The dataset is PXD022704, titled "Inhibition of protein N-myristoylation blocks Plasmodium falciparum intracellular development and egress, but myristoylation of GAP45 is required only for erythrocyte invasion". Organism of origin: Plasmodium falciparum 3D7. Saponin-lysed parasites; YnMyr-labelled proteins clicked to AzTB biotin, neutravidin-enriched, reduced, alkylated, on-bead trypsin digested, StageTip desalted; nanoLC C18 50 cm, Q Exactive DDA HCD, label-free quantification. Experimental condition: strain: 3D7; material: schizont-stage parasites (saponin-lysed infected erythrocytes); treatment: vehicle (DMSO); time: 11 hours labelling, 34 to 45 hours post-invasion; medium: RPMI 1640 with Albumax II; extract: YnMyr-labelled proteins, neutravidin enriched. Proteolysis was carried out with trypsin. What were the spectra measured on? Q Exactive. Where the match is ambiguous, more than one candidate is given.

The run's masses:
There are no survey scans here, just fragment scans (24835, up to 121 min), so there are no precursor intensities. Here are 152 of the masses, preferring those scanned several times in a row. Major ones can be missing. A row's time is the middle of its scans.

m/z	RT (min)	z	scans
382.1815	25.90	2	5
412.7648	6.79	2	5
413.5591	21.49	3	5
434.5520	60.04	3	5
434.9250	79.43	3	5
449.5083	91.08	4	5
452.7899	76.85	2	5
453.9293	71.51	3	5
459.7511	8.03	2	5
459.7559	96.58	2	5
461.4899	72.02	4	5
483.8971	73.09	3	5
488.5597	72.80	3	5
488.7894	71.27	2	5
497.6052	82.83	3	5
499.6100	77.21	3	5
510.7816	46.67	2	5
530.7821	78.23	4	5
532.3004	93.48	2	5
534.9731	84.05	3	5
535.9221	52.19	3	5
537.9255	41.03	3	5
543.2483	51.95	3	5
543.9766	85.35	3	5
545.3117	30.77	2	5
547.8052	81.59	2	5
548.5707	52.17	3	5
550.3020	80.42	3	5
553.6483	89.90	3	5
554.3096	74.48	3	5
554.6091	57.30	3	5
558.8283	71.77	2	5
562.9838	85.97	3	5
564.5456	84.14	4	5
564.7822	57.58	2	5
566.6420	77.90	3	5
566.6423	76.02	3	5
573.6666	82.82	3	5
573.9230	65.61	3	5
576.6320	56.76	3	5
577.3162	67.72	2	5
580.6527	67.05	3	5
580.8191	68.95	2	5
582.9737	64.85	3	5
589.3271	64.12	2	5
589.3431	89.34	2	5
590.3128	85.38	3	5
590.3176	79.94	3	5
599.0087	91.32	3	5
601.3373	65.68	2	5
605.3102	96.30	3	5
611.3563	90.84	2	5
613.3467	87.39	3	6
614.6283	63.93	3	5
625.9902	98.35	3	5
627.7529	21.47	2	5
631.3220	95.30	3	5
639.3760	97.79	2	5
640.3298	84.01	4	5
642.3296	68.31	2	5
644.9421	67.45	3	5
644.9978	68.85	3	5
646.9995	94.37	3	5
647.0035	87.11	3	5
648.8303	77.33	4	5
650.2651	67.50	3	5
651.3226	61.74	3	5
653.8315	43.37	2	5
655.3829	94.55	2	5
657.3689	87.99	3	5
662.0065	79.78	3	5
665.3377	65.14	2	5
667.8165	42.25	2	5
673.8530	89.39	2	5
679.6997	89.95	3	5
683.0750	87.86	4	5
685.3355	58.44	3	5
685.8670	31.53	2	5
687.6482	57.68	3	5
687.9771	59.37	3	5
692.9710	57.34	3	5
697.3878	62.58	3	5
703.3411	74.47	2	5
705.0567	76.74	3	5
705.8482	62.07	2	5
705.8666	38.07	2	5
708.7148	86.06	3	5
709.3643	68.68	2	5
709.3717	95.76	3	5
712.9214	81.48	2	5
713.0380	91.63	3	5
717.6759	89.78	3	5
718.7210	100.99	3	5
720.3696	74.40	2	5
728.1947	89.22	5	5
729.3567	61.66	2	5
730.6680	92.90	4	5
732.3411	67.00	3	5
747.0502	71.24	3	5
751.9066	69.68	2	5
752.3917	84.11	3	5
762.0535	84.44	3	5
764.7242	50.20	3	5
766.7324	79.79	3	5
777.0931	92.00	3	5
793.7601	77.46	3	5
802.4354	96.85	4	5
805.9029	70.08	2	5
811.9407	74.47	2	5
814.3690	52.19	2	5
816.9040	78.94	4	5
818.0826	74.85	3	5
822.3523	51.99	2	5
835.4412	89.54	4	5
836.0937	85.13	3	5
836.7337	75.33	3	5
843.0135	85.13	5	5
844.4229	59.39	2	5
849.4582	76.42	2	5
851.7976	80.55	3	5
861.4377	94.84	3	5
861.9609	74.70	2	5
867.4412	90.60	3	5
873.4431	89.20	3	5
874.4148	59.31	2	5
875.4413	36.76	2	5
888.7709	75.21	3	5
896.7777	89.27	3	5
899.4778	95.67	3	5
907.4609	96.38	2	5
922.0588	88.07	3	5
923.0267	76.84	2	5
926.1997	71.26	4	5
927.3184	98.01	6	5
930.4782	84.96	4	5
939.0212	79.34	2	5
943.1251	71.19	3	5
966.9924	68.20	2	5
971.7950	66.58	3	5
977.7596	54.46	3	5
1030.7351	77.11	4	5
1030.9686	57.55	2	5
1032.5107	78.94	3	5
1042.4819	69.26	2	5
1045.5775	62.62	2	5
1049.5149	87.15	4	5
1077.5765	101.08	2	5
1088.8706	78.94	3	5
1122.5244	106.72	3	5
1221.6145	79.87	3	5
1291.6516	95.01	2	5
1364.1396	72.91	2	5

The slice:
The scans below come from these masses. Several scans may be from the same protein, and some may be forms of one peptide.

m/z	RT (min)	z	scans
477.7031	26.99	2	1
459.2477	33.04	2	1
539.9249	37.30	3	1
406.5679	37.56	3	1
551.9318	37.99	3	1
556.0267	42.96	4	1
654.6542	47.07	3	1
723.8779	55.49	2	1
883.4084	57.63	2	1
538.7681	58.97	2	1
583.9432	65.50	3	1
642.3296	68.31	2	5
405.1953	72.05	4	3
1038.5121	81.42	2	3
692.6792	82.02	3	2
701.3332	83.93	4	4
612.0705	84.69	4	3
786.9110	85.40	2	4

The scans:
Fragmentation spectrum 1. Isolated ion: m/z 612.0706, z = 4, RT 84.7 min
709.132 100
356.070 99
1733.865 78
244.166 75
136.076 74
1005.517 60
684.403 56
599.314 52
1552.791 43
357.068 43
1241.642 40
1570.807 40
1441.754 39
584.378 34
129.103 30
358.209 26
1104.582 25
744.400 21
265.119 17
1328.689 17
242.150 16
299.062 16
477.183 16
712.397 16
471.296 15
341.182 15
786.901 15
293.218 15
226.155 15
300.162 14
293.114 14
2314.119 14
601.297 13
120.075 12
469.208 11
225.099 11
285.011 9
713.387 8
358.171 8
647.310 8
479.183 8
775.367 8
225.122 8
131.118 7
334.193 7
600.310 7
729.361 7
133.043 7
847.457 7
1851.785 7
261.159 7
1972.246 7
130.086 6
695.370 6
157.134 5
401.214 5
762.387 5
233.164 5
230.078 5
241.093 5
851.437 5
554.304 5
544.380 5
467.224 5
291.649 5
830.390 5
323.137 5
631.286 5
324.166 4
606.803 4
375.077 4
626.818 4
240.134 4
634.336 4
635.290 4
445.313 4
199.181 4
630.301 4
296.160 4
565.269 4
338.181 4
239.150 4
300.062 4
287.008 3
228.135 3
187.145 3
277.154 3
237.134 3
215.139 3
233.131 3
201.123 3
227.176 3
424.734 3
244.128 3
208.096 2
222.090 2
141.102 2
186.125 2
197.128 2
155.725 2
Suggested sequence: LQKNDIYELSHVNFC(+57.02)LLNPK [almost certain]
Ion assignments: 129.103 y1-H2O, 130.086 y1-NH3, 133.043 Imm-C(cam), 136.076 Imm-Y, 199.181 int(LL-CO), 201.123 int(LS), 225.099 int(SH), 225.122 b2-NH3, 226.155 y2-H2O, 227.176 int(LL), 228.135 int(LN), 230.078 int(ND), 237.134 int(HV), 242.150 b2, 244.166 y2, 265.119 int(YE-CO), 277.154 int(IY), 291.649 b5-NH3++, 293.114 int(YE), 300.162 b5++, 324.166 int(SHV), 338.181 int(LSH), 341.182 y3-NH3, 358.171 int(KND), 358.209 y3, 467.224 int(ELSH), 471.296 y4, 584.378 y5, 599.314 b5, 684.403 a6, 695.370 b6-NH3, 712.397 b6, 744.400 y6, 851.437 b14++, 1005.517 y8, 1104.582 y9, 1241.642 y10, 1328.689 y11, 1441.754 y12, 1552.791 y13-H2O, 1570.807 y13, 1733.865 y14

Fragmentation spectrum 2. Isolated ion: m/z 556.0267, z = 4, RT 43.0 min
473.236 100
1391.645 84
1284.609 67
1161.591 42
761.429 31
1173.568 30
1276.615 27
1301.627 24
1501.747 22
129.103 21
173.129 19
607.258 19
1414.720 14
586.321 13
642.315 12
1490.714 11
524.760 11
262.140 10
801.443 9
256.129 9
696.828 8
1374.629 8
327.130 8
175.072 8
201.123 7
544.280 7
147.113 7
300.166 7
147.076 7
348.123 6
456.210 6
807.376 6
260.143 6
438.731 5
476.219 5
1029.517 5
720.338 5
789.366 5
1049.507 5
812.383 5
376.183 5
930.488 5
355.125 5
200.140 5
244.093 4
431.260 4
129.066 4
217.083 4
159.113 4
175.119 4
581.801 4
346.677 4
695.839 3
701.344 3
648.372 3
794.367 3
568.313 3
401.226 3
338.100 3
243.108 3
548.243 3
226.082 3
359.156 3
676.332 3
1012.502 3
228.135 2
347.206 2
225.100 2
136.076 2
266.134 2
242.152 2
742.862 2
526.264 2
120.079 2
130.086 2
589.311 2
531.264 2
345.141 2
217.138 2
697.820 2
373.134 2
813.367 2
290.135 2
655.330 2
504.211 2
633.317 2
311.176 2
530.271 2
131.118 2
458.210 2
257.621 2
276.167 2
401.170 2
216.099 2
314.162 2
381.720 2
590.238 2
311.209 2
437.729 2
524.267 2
Suggested sequence: MKTDMLSLQNEESKIPNDK [about even]; alternatively MKTDMLSIQNEESKIPNDK [about even]
Mass alone cannot separate the I and L versions.
Ion assignments for the first candidate: 129.103 y1-H2O, 130.086 y1-NH3, 147.113 y1, 173.129 int(LS-CO), 201.123 int(LS), 216.099 int(NE-CO), 217.083 int(TD), 226.082 int(NE-H2O), 242.152 int(LQ), 243.108 int(QN), 244.093 int(NE), 260.143 b2, 262.140 y2, 327.130 int(PND), 348.123 int(TDM), 355.125 int(NEE-H2O), 359.156 y3-NH3, 373.134 int(NEE), 376.183 y3, 401.226 y7++, 456.210 y4-NH3, 458.210 b4-H2O, 473.236 y4, 476.219 b4, 524.760 b9++, 530.271 y9++, 568.313 y5-H2O, 586.321 y5, 590.238 b5-NH3, 607.258 b5, 642.315 y11-H2O++, 720.338 b6, 742.862 y13-NH3++, 789.366 b7-H2O, 801.443 y7, 807.376 b7, 930.488 y8, 1173.568 y10, 1284.609 y11-NH3, 1301.627 y11, 1414.720 y12, 1501.747 y13

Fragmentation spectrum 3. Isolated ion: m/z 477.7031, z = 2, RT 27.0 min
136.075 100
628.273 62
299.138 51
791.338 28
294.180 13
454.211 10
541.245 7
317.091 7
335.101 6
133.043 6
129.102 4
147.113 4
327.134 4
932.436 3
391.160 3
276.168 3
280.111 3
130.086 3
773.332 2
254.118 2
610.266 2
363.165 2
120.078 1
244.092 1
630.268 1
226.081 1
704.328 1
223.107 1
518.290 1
Suggested sequence: YYSSC(+57.02)FK [almost certain]
Ion assignments: 120.078 Imm-F, 129.102 y1-H2O, 130.086 y1-NH3, 133.043 Imm-C(cam), 136.075 Imm-Y, 147.113 y1, 276.168 y2-H2O, 294.180 y2, 299.138 a2, 317.091 int(SSC(+57.02)-H2O), 327.134 b2, 335.101 int(SSC(+57.02)), 454.211 y3, 541.245 y4, 610.266 y5-H2O, 628.273 y5, 773.332 y6-H2O, 791.338 y6

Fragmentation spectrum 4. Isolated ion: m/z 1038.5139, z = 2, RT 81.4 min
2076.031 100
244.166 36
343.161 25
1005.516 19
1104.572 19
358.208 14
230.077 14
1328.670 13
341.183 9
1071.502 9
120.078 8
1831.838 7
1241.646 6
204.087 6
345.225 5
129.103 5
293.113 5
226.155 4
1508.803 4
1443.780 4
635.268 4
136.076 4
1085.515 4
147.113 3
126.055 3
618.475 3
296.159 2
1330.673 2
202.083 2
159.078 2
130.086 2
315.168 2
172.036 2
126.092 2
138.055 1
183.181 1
Against scan 1, the neutral mass is about 369.24 Da lighter. Recurring here: scan 1's y2, y3, y8, y10 and y11. Shifted by that mass: that scan's b5 to 230.077 (b2 here), b6 to 343.161 (b3 here).
Suggested sequence: NDIYELSHVNFC(+57.02)LLNPK [almost certain]
Ion assignments: 129.103 y1-H2O, 130.086 y1-NH3, 136.076 Imm-Y, 147.113 y1, 202.083 a2, 226.155 y2-H2O, 230.077 b2, 244.166 y2, 293.113 int(YE), 315.168 a3, 341.183 y3-NH3, 343.161 b3, 358.208 y3, 635.268 b5, 1005.516 y8, 1071.502 b9, 1241.646 y10, 1328.670 y11, 2076.031 p

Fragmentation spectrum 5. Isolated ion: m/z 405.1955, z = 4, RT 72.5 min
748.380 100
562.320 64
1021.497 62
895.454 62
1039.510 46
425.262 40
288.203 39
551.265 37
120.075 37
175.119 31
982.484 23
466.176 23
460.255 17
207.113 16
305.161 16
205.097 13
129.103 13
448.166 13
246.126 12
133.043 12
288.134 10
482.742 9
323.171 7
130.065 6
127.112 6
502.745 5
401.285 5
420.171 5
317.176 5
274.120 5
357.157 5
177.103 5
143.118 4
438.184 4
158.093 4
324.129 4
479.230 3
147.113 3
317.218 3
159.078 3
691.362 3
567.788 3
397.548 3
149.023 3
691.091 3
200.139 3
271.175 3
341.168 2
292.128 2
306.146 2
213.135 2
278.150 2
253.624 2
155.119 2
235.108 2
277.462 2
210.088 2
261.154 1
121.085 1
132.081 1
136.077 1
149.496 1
Suggested sequence: FGTC(+57.02)IGSFGEHHLR [almost certain]
Ion assignments: 133.043 Imm-C(cam), 158.093 y1-NH3, 159.078 int(GT), 175.119 y1, 177.103 a2, 205.097 b2, 207.113 int(SF-CO), 213.135 y3++, 235.108 int(SF), 246.126 int(C(+57.02)I-CO), 271.175 y2-NH3, 274.120 int(C(+57.02)I), 278.150 a3, 288.134 b3-H2O, 288.203 y2, 292.128 int(GSF), 306.146 b3, 324.129 int(GEH), 425.262 y3, 438.184 a4, 448.166 b4-H2O, 466.176 b4, 482.742 y8-H2O++, 562.320 y4, 567.788 y10-H2O++, 691.362 y5, 748.380 y6, 895.454 y7, 982.484 y8, 1021.497 y9-H2O, 1039.510 y9

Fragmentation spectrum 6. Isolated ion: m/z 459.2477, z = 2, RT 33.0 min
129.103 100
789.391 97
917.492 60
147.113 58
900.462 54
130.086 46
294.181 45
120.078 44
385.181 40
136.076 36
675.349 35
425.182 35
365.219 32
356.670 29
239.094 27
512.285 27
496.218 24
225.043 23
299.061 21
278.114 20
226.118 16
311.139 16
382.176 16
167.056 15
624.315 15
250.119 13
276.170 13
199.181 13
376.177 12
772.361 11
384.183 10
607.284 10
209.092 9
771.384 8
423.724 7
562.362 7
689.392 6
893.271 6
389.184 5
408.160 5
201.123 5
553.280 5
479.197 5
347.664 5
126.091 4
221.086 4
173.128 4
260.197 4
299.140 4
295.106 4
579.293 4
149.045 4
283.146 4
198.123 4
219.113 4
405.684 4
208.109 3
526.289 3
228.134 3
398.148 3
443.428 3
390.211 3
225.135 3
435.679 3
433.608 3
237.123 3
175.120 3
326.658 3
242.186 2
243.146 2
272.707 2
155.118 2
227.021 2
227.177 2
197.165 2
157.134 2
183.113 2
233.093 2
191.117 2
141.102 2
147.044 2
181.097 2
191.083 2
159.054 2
Suggested sequence: KNYFAFK [almost certain]
Ion assignments: 120.078 Imm-F, 129.103 y1-H2O, 130.086 y1-NH3, 136.076 Imm-Y, 147.113 y1, 191.117 int(FA-CO), 219.113 int(FA), 225.135 b2-H2O, 226.118 b2-NH3, 243.146 b2, 250.119 int(NY-CO), 276.170 y2-H2O, 278.114 int(NY), 283.146 int(YF-CO), 294.181 y2, 311.139 int(YF), 365.219 y3, 382.176 int(YFA), 389.184 b3-NH3, 425.182 int(NYF), 496.218 int(NYFA), 512.285 y4, 553.280 b4, 607.284 b5-NH3, 624.315 b5, 675.349 y5, 771.384 b6, 772.361 y6-NH3, 789.391 y6, 917.492 p

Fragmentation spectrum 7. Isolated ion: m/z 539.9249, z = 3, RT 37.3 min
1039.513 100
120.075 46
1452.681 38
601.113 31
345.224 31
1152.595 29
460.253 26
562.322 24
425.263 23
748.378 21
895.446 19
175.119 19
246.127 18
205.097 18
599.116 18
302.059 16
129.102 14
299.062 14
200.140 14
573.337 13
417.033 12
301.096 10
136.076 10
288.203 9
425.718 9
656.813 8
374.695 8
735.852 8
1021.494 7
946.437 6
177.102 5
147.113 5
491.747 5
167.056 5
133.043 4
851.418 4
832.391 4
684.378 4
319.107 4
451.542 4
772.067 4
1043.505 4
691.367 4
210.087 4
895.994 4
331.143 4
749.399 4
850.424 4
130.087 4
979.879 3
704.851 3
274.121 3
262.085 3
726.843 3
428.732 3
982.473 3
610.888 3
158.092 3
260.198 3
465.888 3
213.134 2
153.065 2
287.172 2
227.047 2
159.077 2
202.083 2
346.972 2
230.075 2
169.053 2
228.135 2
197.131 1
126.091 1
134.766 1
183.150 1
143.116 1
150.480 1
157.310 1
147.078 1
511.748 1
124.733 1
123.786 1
The same neutral mass as scan 5, in a different charge state, but 35 min earlier. The peaks in common include scan 5's y3, y3++, y4, y5, y6, y7, y8 and y9.
Suggested sequence: FGTC(+57.02)IGSFGEHHLR [almost certain]
Ion assignments: 133.043 Imm-C(cam), 158.092 y1-NH3, 159.077 int(GT), 175.119 y1, 177.102 a2, 205.097 b2, 213.134 y3++, 246.127 int(C(+57.02)I-CO), 262.085 int(TC(+57.02)), 274.121 int(C(+57.02)I), 288.203 y2, 301.096 int(GTC(+57.02)-H2O), 319.107 int(GTC(+57.02)), 331.143 int(C(+57.02)IG), 374.695 y6++, 425.263 y3, 491.747 y8++, 511.748 y9-NH3++, 562.322 y4, 656.813 y11++, 691.367 y5, 726.843 y13-H2O++, 735.852 y13++, 748.378 y6, 895.446 y7, 982.473 y8, 1021.494 y9-H2O, 1039.513 y9, 1152.595 y10, 1452.681 y13-H2O

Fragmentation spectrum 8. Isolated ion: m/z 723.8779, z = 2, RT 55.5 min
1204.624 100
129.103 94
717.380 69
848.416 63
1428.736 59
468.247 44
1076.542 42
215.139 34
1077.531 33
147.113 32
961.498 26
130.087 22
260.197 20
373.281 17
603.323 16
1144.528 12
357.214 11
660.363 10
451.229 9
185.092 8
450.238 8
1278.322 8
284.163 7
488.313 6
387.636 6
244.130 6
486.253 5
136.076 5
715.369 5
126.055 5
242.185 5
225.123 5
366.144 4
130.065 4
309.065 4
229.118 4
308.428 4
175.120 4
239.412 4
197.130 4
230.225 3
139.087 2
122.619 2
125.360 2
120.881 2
Suggested sequence: EIKDLMGGDDLIK [almost certain]
Ion assignments: 129.103 y1-H2O, 130.087 y1-NH3, 147.113 y1, 215.139 a2, 225.123 b2-H2O, 229.118 int(DL), 242.185 y2-H2O, 244.130 int(KD), 260.197 y2, 357.214 int(IKD), 373.281 y3, 468.247 b4-H2O, 486.253 b4, 488.313 y4, 603.323 y5, 660.363 y6, 715.369 p-NH3++, 717.380 y7, 848.416 y8, 961.498 y9, 1076.542 y10, 1204.624 y11

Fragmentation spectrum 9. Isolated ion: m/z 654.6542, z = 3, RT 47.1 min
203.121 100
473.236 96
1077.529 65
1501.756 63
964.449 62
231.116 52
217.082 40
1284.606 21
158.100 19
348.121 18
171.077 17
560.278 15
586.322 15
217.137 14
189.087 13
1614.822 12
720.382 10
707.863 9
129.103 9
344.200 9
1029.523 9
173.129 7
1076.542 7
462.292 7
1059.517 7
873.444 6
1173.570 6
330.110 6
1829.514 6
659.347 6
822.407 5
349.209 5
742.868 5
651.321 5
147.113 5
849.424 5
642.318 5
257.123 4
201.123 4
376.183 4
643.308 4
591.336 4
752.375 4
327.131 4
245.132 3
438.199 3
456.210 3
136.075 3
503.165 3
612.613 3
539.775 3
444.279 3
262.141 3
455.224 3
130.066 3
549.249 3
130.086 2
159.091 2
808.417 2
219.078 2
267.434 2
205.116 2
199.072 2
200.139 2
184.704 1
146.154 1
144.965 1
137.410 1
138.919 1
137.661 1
Suggested sequence: TDMLSLQNEESKIPNDK [about even]; alternatively TDMLSIQNEESKIPNDK [about even]
Mass alone cannot separate the I and L versions.
Ion assignments for the first candidate: 129.103 y1-H2O, 130.086 y1-NH3, 147.113 y1, 173.129 int(LS-CO), 189.087 a2, 199.072 b2-H2O, 201.123 int(LS), 217.082 b2, 217.137 int(ML-CO), 245.132 int(ML), 262.141 y2, 327.131 int(PND), 330.110 b3-H2O, 348.121 b3, 376.183 y3, 455.224 y4-H2O, 456.210 y4-NH3, 473.236 y4, 586.322 y5, 642.318 y11-H2O++, 643.308 b6-H2O, 651.321 y11++, 707.863 y12++, 742.868 y13-NH3++, 873.444 y15++, 1059.517 y9, 1173.570 y10, 1284.606 y11-NH3, 1501.756 y13, 1614.822 y14

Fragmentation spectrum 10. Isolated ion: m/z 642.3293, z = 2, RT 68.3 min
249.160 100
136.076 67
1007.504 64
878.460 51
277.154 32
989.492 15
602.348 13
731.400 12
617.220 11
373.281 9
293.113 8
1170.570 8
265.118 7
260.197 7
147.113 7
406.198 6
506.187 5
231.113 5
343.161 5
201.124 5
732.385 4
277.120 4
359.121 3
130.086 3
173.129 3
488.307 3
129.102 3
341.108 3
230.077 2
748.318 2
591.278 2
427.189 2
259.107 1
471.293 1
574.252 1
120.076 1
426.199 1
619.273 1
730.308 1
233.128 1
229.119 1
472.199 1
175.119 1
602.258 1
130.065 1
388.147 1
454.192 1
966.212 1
Suggested sequence: LYEFENDLLK [almost certain]
Ion assignments: 129.102 y1-H2O, 130.086 y1-NH3, 136.076 Imm-Y, 147.113 y1, 201.124 int(DL-CO), 229.119 int(DL), 230.077 int(ND), 249.160 a2, 259.107 int(EF-H2O), 260.197 y2, 265.118 int(YE-CO), 277.120 int(EF), 277.154 b2, 293.113 int(YE), 341.108 int(END-H2O), 343.161 int(NDL), 359.121 int(END), 373.281 y3, 406.198 b3, 488.307 y4, 506.187 int(FEND), 602.348 y5, 731.400 y6, 878.460 y7, 989.492 y8-H2O, 1007.504 y8, 1170.570 y9

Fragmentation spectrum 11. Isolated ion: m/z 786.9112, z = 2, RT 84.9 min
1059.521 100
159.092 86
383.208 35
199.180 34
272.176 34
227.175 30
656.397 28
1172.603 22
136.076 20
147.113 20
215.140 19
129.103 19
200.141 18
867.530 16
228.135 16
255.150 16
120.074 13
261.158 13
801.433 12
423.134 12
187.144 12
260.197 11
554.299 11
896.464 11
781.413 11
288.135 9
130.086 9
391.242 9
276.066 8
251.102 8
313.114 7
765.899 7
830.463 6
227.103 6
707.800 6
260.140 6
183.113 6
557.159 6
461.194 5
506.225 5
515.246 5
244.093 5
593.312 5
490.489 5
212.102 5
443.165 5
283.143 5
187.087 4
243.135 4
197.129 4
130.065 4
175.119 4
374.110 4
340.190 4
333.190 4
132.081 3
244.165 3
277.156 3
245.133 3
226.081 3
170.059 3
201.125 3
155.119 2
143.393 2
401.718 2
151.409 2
Suggested sequence: LTWIYDNIYMIK [almost certain]
Ion assignments: 129.103 y1-H2O, 130.086 y1-NH3, 136.076 Imm-Y, 147.113 y1, 159.092 Imm-W, 187.144 a2, 197.129 b2-H2O, 200.141 int(NI-CO), 215.140 b2, 228.135 int(NI), 245.133 int(MI), 260.140 int(TW-CO), 260.197 y2, 277.156 int(IY), 288.135 int(TW), 383.208 b3-H2O, 391.242 y3, 506.225 int(IYDN), 554.299 y4, 896.464 y7, 1059.521 y8, 1172.603 y9

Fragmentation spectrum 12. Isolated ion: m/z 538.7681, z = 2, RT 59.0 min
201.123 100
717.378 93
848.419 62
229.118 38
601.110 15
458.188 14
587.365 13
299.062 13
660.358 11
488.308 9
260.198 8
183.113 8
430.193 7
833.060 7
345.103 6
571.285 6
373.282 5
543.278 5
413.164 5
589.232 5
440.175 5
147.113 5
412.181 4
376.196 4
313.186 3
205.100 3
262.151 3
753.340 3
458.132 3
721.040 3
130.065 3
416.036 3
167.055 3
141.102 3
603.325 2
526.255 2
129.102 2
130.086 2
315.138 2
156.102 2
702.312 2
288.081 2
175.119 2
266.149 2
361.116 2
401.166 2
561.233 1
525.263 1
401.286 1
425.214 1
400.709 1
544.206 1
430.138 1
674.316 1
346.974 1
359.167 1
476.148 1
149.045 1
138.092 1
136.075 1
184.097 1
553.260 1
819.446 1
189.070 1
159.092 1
Relative to scan 8, the neutral mass is about 370.22 Da lighter. Shared peaks include scan 8's y1, y2, y3, y4, y6, y7 and y8.
Suggested sequence: DLMGGDDLIK [almost certain]
Ion assignments: 129.102 y1-H2O, 130.086 y1-NH3, 147.113 y1, 189.070 int(MG), 201.123 a2, 229.118 b2, 260.198 y2, 288.081 int(GDD), 345.103 int(GGDD), 361.116 int(MGGD), 373.282 y3, 401.166 int(GDDL), 488.308 y4, 561.233 a6, 589.232 b6, 660.358 y6, 717.378 y7, 848.419 y8

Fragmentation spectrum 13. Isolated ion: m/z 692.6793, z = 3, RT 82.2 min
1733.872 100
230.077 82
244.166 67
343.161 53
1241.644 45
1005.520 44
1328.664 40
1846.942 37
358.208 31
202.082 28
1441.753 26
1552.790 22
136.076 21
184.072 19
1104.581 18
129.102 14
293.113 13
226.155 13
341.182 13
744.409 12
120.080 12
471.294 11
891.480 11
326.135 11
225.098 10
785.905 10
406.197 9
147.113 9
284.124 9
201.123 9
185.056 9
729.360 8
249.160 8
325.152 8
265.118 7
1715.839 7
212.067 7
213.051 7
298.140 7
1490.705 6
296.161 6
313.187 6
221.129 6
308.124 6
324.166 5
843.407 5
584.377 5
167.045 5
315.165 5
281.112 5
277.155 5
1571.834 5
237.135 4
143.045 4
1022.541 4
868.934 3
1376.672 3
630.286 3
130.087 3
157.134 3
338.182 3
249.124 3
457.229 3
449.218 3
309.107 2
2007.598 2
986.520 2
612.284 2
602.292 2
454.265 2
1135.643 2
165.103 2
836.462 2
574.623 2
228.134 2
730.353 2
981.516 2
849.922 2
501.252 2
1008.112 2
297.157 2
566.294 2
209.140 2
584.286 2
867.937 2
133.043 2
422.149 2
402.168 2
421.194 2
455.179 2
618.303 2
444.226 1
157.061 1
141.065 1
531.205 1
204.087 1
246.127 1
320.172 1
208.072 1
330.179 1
Same neutral mass as scan 4, in a different charge state. The peaks in common include scan 4's b2, b3, y1, y2, y3, y8, y10 and y11.
Suggested sequence: NDIYELSHVNFC(+57.02)LLNPK [almost certain]
Ion assignments: 120.080 Imm-F, 129.102 y1-H2O, 130.087 y1-NH3, 133.043 Imm-C(cam), 136.076 Imm-Y, 147.113 y1, 201.123 int(LS), 202.082 a2, 209.140 int(HV-CO), 212.067 b2-H2O, 213.051 b2-NH3, 225.098 int(SH), 226.155 y2-H2O, 228.134 int(LN), 230.077 b2, 237.135 int(HV), 244.166 y2, 249.160 int(IY-CO), 265.118 int(YE-CO), 277.155 int(IY), 293.113 int(YE), 315.165 a3, 320.172 int(LSH-H2O), 324.166 int(SHV), 325.152 b3-H2O, 326.135 b3-NH3, 338.182 int(LSH), 341.182 y3-NH3, 343.161 b3, 358.208 y3, 406.197 int(IYE), 421.194 int(FC(+57.02)L), 422.149 int(NFC(+57.02)), 454.265 y4-NH3, 471.294 y4, 501.252 int(C(+57.02)LLN), 584.377 y5, 744.409 y6, 785.905 y13++, 891.480 y7, 1005.520 y8, 1104.581 y9, 1241.644 y10, 1328.664 y11, 1441.753 y12, 1552.790 y13-H2O, 1715.839 y14-H2O, 1733.872 y14, 1846.942 y15

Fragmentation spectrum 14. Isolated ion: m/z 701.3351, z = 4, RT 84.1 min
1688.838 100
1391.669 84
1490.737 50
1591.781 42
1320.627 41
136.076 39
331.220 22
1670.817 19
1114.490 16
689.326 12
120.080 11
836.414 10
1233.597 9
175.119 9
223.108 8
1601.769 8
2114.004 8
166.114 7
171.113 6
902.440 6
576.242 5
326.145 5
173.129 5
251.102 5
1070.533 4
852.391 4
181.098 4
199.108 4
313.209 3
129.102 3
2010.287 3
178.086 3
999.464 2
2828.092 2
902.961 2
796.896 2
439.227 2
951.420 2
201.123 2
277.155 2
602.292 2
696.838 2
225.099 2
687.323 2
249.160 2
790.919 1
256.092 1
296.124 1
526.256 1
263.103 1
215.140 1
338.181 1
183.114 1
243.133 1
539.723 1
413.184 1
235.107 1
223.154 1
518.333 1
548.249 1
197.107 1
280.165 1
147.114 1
Suggested sequence: YSTSHIYFDPTVASYAYYNLDRR [almost certain]
Ion assignments: 120.080 Imm-F, 136.076 Imm-Y, 166.114 y2++, 171.113 int(VA), 173.129 int(TV-CO), 175.119 y1, 181.098 int(PT-H2O), 183.114 int(TV-H2O), 199.108 int(PT), 201.123 int(TV), 223.108 a2, 225.099 int(SH), 235.107 int(YA), 249.160 int(IY-CO), 251.102 b2, 263.103 int(FD), 277.155 int(IY), 280.165 y4++, 313.209 y2-H2O, 326.145 int(TSH), 331.220 y2, 338.181 int(SHI), 439.227 int(TSHI), 548.249 a5, 576.242 b5, 687.323 y11-H2O++, 689.326 b6, 696.838 p-H2O++++, 836.414 y14-NH3++, 852.391 b7, 902.440 y15++, 999.464 b8, 1070.533 y8, 1114.490 b9, 1233.597 y9, 1320.627 y10, 1391.669 y11, 1490.737 y12, 1591.781 y13, 1670.817 y14-H2O, 1688.838 y14, 2114.004 y17

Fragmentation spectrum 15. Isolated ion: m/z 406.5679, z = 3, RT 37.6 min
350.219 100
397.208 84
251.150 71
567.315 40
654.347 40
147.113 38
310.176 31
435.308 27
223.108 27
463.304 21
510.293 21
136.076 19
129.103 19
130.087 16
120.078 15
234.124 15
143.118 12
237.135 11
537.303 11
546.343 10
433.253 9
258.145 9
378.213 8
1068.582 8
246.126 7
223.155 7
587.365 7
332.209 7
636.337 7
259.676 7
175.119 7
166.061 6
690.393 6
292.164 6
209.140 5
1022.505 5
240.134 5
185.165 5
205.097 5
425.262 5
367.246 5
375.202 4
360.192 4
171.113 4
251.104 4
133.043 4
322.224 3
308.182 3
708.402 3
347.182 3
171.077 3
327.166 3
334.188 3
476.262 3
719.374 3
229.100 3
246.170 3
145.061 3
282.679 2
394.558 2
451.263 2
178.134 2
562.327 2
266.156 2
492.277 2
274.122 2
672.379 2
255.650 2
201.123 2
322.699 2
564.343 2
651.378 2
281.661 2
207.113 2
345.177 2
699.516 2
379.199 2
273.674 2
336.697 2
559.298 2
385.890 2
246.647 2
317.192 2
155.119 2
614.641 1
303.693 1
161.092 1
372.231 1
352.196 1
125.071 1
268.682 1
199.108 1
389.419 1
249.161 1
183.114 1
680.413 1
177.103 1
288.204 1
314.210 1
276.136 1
Suggested sequence: LHVITSGLSYK [almost certain]
Ion assignments: 129.103 y1-H2O, 130.087 y1-NH3, 136.076 Imm-Y, 143.118 int(GL-CO), 145.061 int(SG), 147.113 y1, 171.113 int(GL), 183.114 int(LS-H2O), 199.108 y3++, 201.123 int(LS), 209.140 int(HV-CO), 223.108 int(SY-CO), 223.155 a2, 237.135 int(HV), 240.134 int(SGL-H2O), 246.647 y4-H2O++, 251.104 int(SY), 251.150 b2, 255.650 y4++, 258.145 int(SGL), 273.674 b5-H2O++, 282.679 b5++, 292.164 y2-H2O, 310.176 y2, 314.210 int(VIT), 317.192 b6-H2O++, 322.224 a3, 332.209 b3-H2O, 345.177 int(SGLS), 350.219 b3, 379.199 y3-H2O, 397.208 y3, 435.308 a4, 451.263 int(HVIT), 463.304 b4, 492.277 y4-H2O, 510.293 y4, 546.343 b5-H2O, 567.315 y5, 636.337 y6-H2O, 651.378 b6, 654.347 y6, 680.413 a7, 690.393 b7-H2O, 708.402 b7

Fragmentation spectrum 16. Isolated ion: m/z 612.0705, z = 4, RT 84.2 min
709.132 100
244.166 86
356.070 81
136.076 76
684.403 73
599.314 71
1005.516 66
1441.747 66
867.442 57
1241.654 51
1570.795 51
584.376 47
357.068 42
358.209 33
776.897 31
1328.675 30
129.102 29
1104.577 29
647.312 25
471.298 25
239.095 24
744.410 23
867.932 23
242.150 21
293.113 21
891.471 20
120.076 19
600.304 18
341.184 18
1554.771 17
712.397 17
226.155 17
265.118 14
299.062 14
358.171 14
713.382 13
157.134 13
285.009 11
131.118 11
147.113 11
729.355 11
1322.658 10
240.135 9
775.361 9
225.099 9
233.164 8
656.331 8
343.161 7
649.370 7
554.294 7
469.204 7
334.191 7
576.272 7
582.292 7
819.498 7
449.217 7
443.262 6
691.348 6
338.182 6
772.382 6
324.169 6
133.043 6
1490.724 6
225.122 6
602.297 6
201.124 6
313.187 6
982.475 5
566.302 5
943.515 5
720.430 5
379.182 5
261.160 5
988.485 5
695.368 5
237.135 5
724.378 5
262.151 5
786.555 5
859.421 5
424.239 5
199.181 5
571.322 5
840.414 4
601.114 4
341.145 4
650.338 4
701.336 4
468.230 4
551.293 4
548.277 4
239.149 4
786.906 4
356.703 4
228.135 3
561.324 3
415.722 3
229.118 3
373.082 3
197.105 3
Same precursor as scan 1 and at about the same time. The peaks in common include that scan's y5, y6, y8, y9, y10, y11, y12 and y13.
Suggested sequence: LQKNDIYELSHVNFC(+57.02)LLNPK [almost certain]
Ion assignments: 129.102 y1-H2O, 133.043 Imm-C(cam), 136.076 Imm-Y, 147.113 y1, 197.105 int(SH-CO), 201.124 int(LS), 225.099 int(SH), 225.122 b2-NH3, 226.155 y2-H2O, 228.135 int(LN), 229.118 int(DI), 237.135 int(HV), 242.150 b2, 244.166 y2, 265.118 int(YE-CO), 293.113 int(YE), 324.169 int(SHV), 338.182 int(LSH), 341.184 y3-NH3, 343.161 int(NDI), 356.703 b6++, 358.171 int(KND), 358.209 y3, 471.298 y4, 571.322 a5, 582.292 b5-NH3, 584.376 y5, 599.314 b5, 656.331 y11-NH3++, 684.403 a6, 695.368 b6-NH3, 712.397 b6, 744.410 y6, 776.897 y13-H2O++, 867.442 y14++, 891.471 y7, 988.485 y8-NH3, 1005.516 y8, 1104.577 y9, 1241.654 y10, 1328.675 y11, 1441.747 y12, 1554.771 b13, 1570.795 y13

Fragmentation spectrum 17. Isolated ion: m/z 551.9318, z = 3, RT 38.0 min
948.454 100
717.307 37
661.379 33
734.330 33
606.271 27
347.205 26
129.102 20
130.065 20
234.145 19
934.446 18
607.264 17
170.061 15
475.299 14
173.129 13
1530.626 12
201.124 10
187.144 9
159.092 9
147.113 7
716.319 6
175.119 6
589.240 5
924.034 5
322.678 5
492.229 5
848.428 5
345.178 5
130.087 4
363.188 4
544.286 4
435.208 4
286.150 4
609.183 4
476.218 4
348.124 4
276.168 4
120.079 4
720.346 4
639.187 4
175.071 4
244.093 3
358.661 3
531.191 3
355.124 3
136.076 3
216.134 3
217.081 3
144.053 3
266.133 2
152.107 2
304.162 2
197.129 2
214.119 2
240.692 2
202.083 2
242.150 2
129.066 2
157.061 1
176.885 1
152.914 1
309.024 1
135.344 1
Suggested sequence: MKTDMLSLQNEESK [about even]; alternatively MKTDMLSIQNEESK [about even]
Mass alone cannot separate the I and L versions.
Ion assignments for the first candidate: 129.102 y1-H2O, 130.087 y1-NH3, 147.113 y1, 216.134 y2-H2O, 234.145 y2, 345.178 y3-H2O, 348.124 int(TDM), 358.661 y6-H2O++, 363.188 y3, 476.218 b4, 492.229 y4, 589.240 b5-H2O, 606.271 y5, 607.264 b5, 716.319 y6-H2O, 717.307 y6-NH3, 720.346 b6, 734.330 y6, 934.446 y8

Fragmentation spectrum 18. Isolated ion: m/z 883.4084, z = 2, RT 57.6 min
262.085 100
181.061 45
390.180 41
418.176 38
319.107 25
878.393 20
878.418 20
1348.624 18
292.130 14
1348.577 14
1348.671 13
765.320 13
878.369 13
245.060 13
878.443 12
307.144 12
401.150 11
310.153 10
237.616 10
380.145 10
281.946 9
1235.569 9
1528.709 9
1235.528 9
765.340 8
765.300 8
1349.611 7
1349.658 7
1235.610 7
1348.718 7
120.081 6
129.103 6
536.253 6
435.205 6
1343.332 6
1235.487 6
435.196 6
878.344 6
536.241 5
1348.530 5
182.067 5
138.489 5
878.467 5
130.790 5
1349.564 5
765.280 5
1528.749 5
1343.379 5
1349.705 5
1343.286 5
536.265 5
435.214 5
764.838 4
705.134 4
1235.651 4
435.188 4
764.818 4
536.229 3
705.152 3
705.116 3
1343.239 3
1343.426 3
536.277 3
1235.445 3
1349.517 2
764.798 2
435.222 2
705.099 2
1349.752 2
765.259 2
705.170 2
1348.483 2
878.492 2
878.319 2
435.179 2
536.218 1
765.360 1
Suggested sequence: NM(+15.99)GVLDLELNDTQC(+57.02)K [almost certain]
Ion assignments: 129.103 y1-H2O, 245.060 b2-NH3, 262.085 b2, 307.144 y2, 319.107 b3, 390.180 a4, 401.150 b4-NH3, 418.176 b4, 435.205 y3, 536.253 y4, 765.320 y6, 878.393 y7, 1235.569 y10, 1348.624 y11

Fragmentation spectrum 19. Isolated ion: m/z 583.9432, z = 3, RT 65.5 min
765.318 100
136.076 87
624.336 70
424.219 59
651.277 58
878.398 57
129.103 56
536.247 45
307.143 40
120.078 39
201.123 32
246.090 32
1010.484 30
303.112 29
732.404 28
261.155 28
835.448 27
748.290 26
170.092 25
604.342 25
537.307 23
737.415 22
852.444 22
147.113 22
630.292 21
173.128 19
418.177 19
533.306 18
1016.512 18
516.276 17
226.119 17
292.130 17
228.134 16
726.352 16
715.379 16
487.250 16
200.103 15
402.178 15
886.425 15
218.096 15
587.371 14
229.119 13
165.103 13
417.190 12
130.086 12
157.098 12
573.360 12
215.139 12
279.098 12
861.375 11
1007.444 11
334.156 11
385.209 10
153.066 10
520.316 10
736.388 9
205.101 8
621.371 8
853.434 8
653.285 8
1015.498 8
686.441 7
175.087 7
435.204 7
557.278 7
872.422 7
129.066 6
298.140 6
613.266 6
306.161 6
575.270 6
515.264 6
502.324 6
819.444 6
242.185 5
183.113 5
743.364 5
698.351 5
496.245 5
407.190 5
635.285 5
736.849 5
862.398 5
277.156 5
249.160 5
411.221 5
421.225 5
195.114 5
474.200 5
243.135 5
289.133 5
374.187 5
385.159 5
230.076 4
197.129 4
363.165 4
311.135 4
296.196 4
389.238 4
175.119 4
Relative to scan 18, the neutral mass is about 15.99 Da lighter. Recurring here: that scan's y2, y3, y4, y6 and y7. Shifted by that mass: scan 18's b2 to 246.090, b3 to 303.112, b4 to 402.178.
Suggested sequence: NMGVLDLELNDTQC(+57.02)K [almost certain]
Ion assignments: 129.103 y1-H2O, 130.086 y1-NH3, 147.113 y1, 218.096 a2, 246.090 b2, 289.133 y2-H2O, 303.112 b3, 307.143 y2, 374.187 a4, 385.159 b4-NH3, 385.209 int(GVLD), 402.178 b4, 417.190 y3-H2O, 418.177 y3-NH3, 435.204 y3, 515.264 b5, 536.247 y4, 613.266 b6-NH3, 630.292 b6, 651.277 y5, 726.352 b7-NH3, 748.290 y6-NH3, 765.318 y6, 861.375 y7-NH3, 872.422 b8, 878.398 y7, 1007.444 y8
Probable second peptide in the scan: KLYQAQYDLSIYNK, charge 3, m/z 582.97; its peaks: 242.185 b2, 261.155 y2, 424.219 y3, 533.306 b4, 604.342 b5, 624.336 y5, 732.404 b6, 737.415 y6, 852.444 y7

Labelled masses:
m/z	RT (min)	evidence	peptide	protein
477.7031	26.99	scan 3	YYSSC(+57.02)FK	Rhoptry-associated protein 1 (Q8ILZ1)
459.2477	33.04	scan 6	KNYFAFK	Rhoptry-associated protein 1 (Q8ILZ1)
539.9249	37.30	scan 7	FGTC(+57.02)IGSFGEHHLR	Rhoptry-associated protein 1 (Q8ILZ1)
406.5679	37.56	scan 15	LHVITSGLSYK	Rhoptry-associated protein 1 (Q8ILZ1)
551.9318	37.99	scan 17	MKTDMLSLQNEESK (I or L uncertain)	Rhoptry-associated protein 1 (Q8ILZ1)
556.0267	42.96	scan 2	MKTDMLSLQNEESKIPNDK (I or L uncertain)	Rhoptry-associated protein 1 (Q8ILZ1)
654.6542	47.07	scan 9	TDMLSLQNEESKIPNDK (I or L uncertain)	Rhoptry-associated protein 1 (Q8ILZ1)
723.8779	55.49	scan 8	EIKDLMGGDDLIK	Rhoptry-associated protein 1 (Q8ILZ1)
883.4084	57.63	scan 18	NM(+15.99)GVLDLELNDTQC(+57.02)K	Rhoptry-associated protein 1 (Q8ILZ1)
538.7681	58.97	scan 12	DLMGGDDLIK	Rhoptry-associated protein 1 (Q8ILZ1)
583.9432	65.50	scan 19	NMGVLDLELNDTQC(+57.02)K	Rhoptry-associated protein 1 (Q8ILZ1)
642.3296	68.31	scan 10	LYEFENDLLK	Rhoptry-associated protein 1 (Q8ILZ1)
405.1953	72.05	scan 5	FGTC(+57.02)IGSFGEHHLR	Rhoptry-associated protein 1 (Q8ILZ1)
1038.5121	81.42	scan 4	NDIYELSHVNFC(+57.02)LLNPK	Rhoptry-associated protein 1 (Q8ILZ1)
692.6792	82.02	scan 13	NDIYELSHVNFC(+57.02)LLNPK	Rhoptry-associated protein 1 (Q8ILZ1)
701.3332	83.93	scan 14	YSTSHIYFDPTVASYAYYNLDRR	Rhoptry-associated protein 1 (Q8ILZ1)
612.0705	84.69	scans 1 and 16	LQKNDIYELSHVNFC(+57.02)LLNPK	Rhoptry-associated protein 1 (Q8ILZ1)
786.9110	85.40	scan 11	LTWIYDNIYMIK	Rhoptry-associated protein 1 (Q8ILZ1)

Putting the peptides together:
- Scans 1, 2, 3, 4, 5, 6, 7, 8, 9, 10, 11, 12, 13, 14, 15, 16, 17, 18 and 19: 15 peptides of Rhoptry-associated protein 1 (PF3D7_1410400, Q8ILZ1). These scans cover residues 393-431, 447-466, 476-488, 530-540, 563-574, 612-618, 666-688, 712-730 and 773-779 of its 782 residues.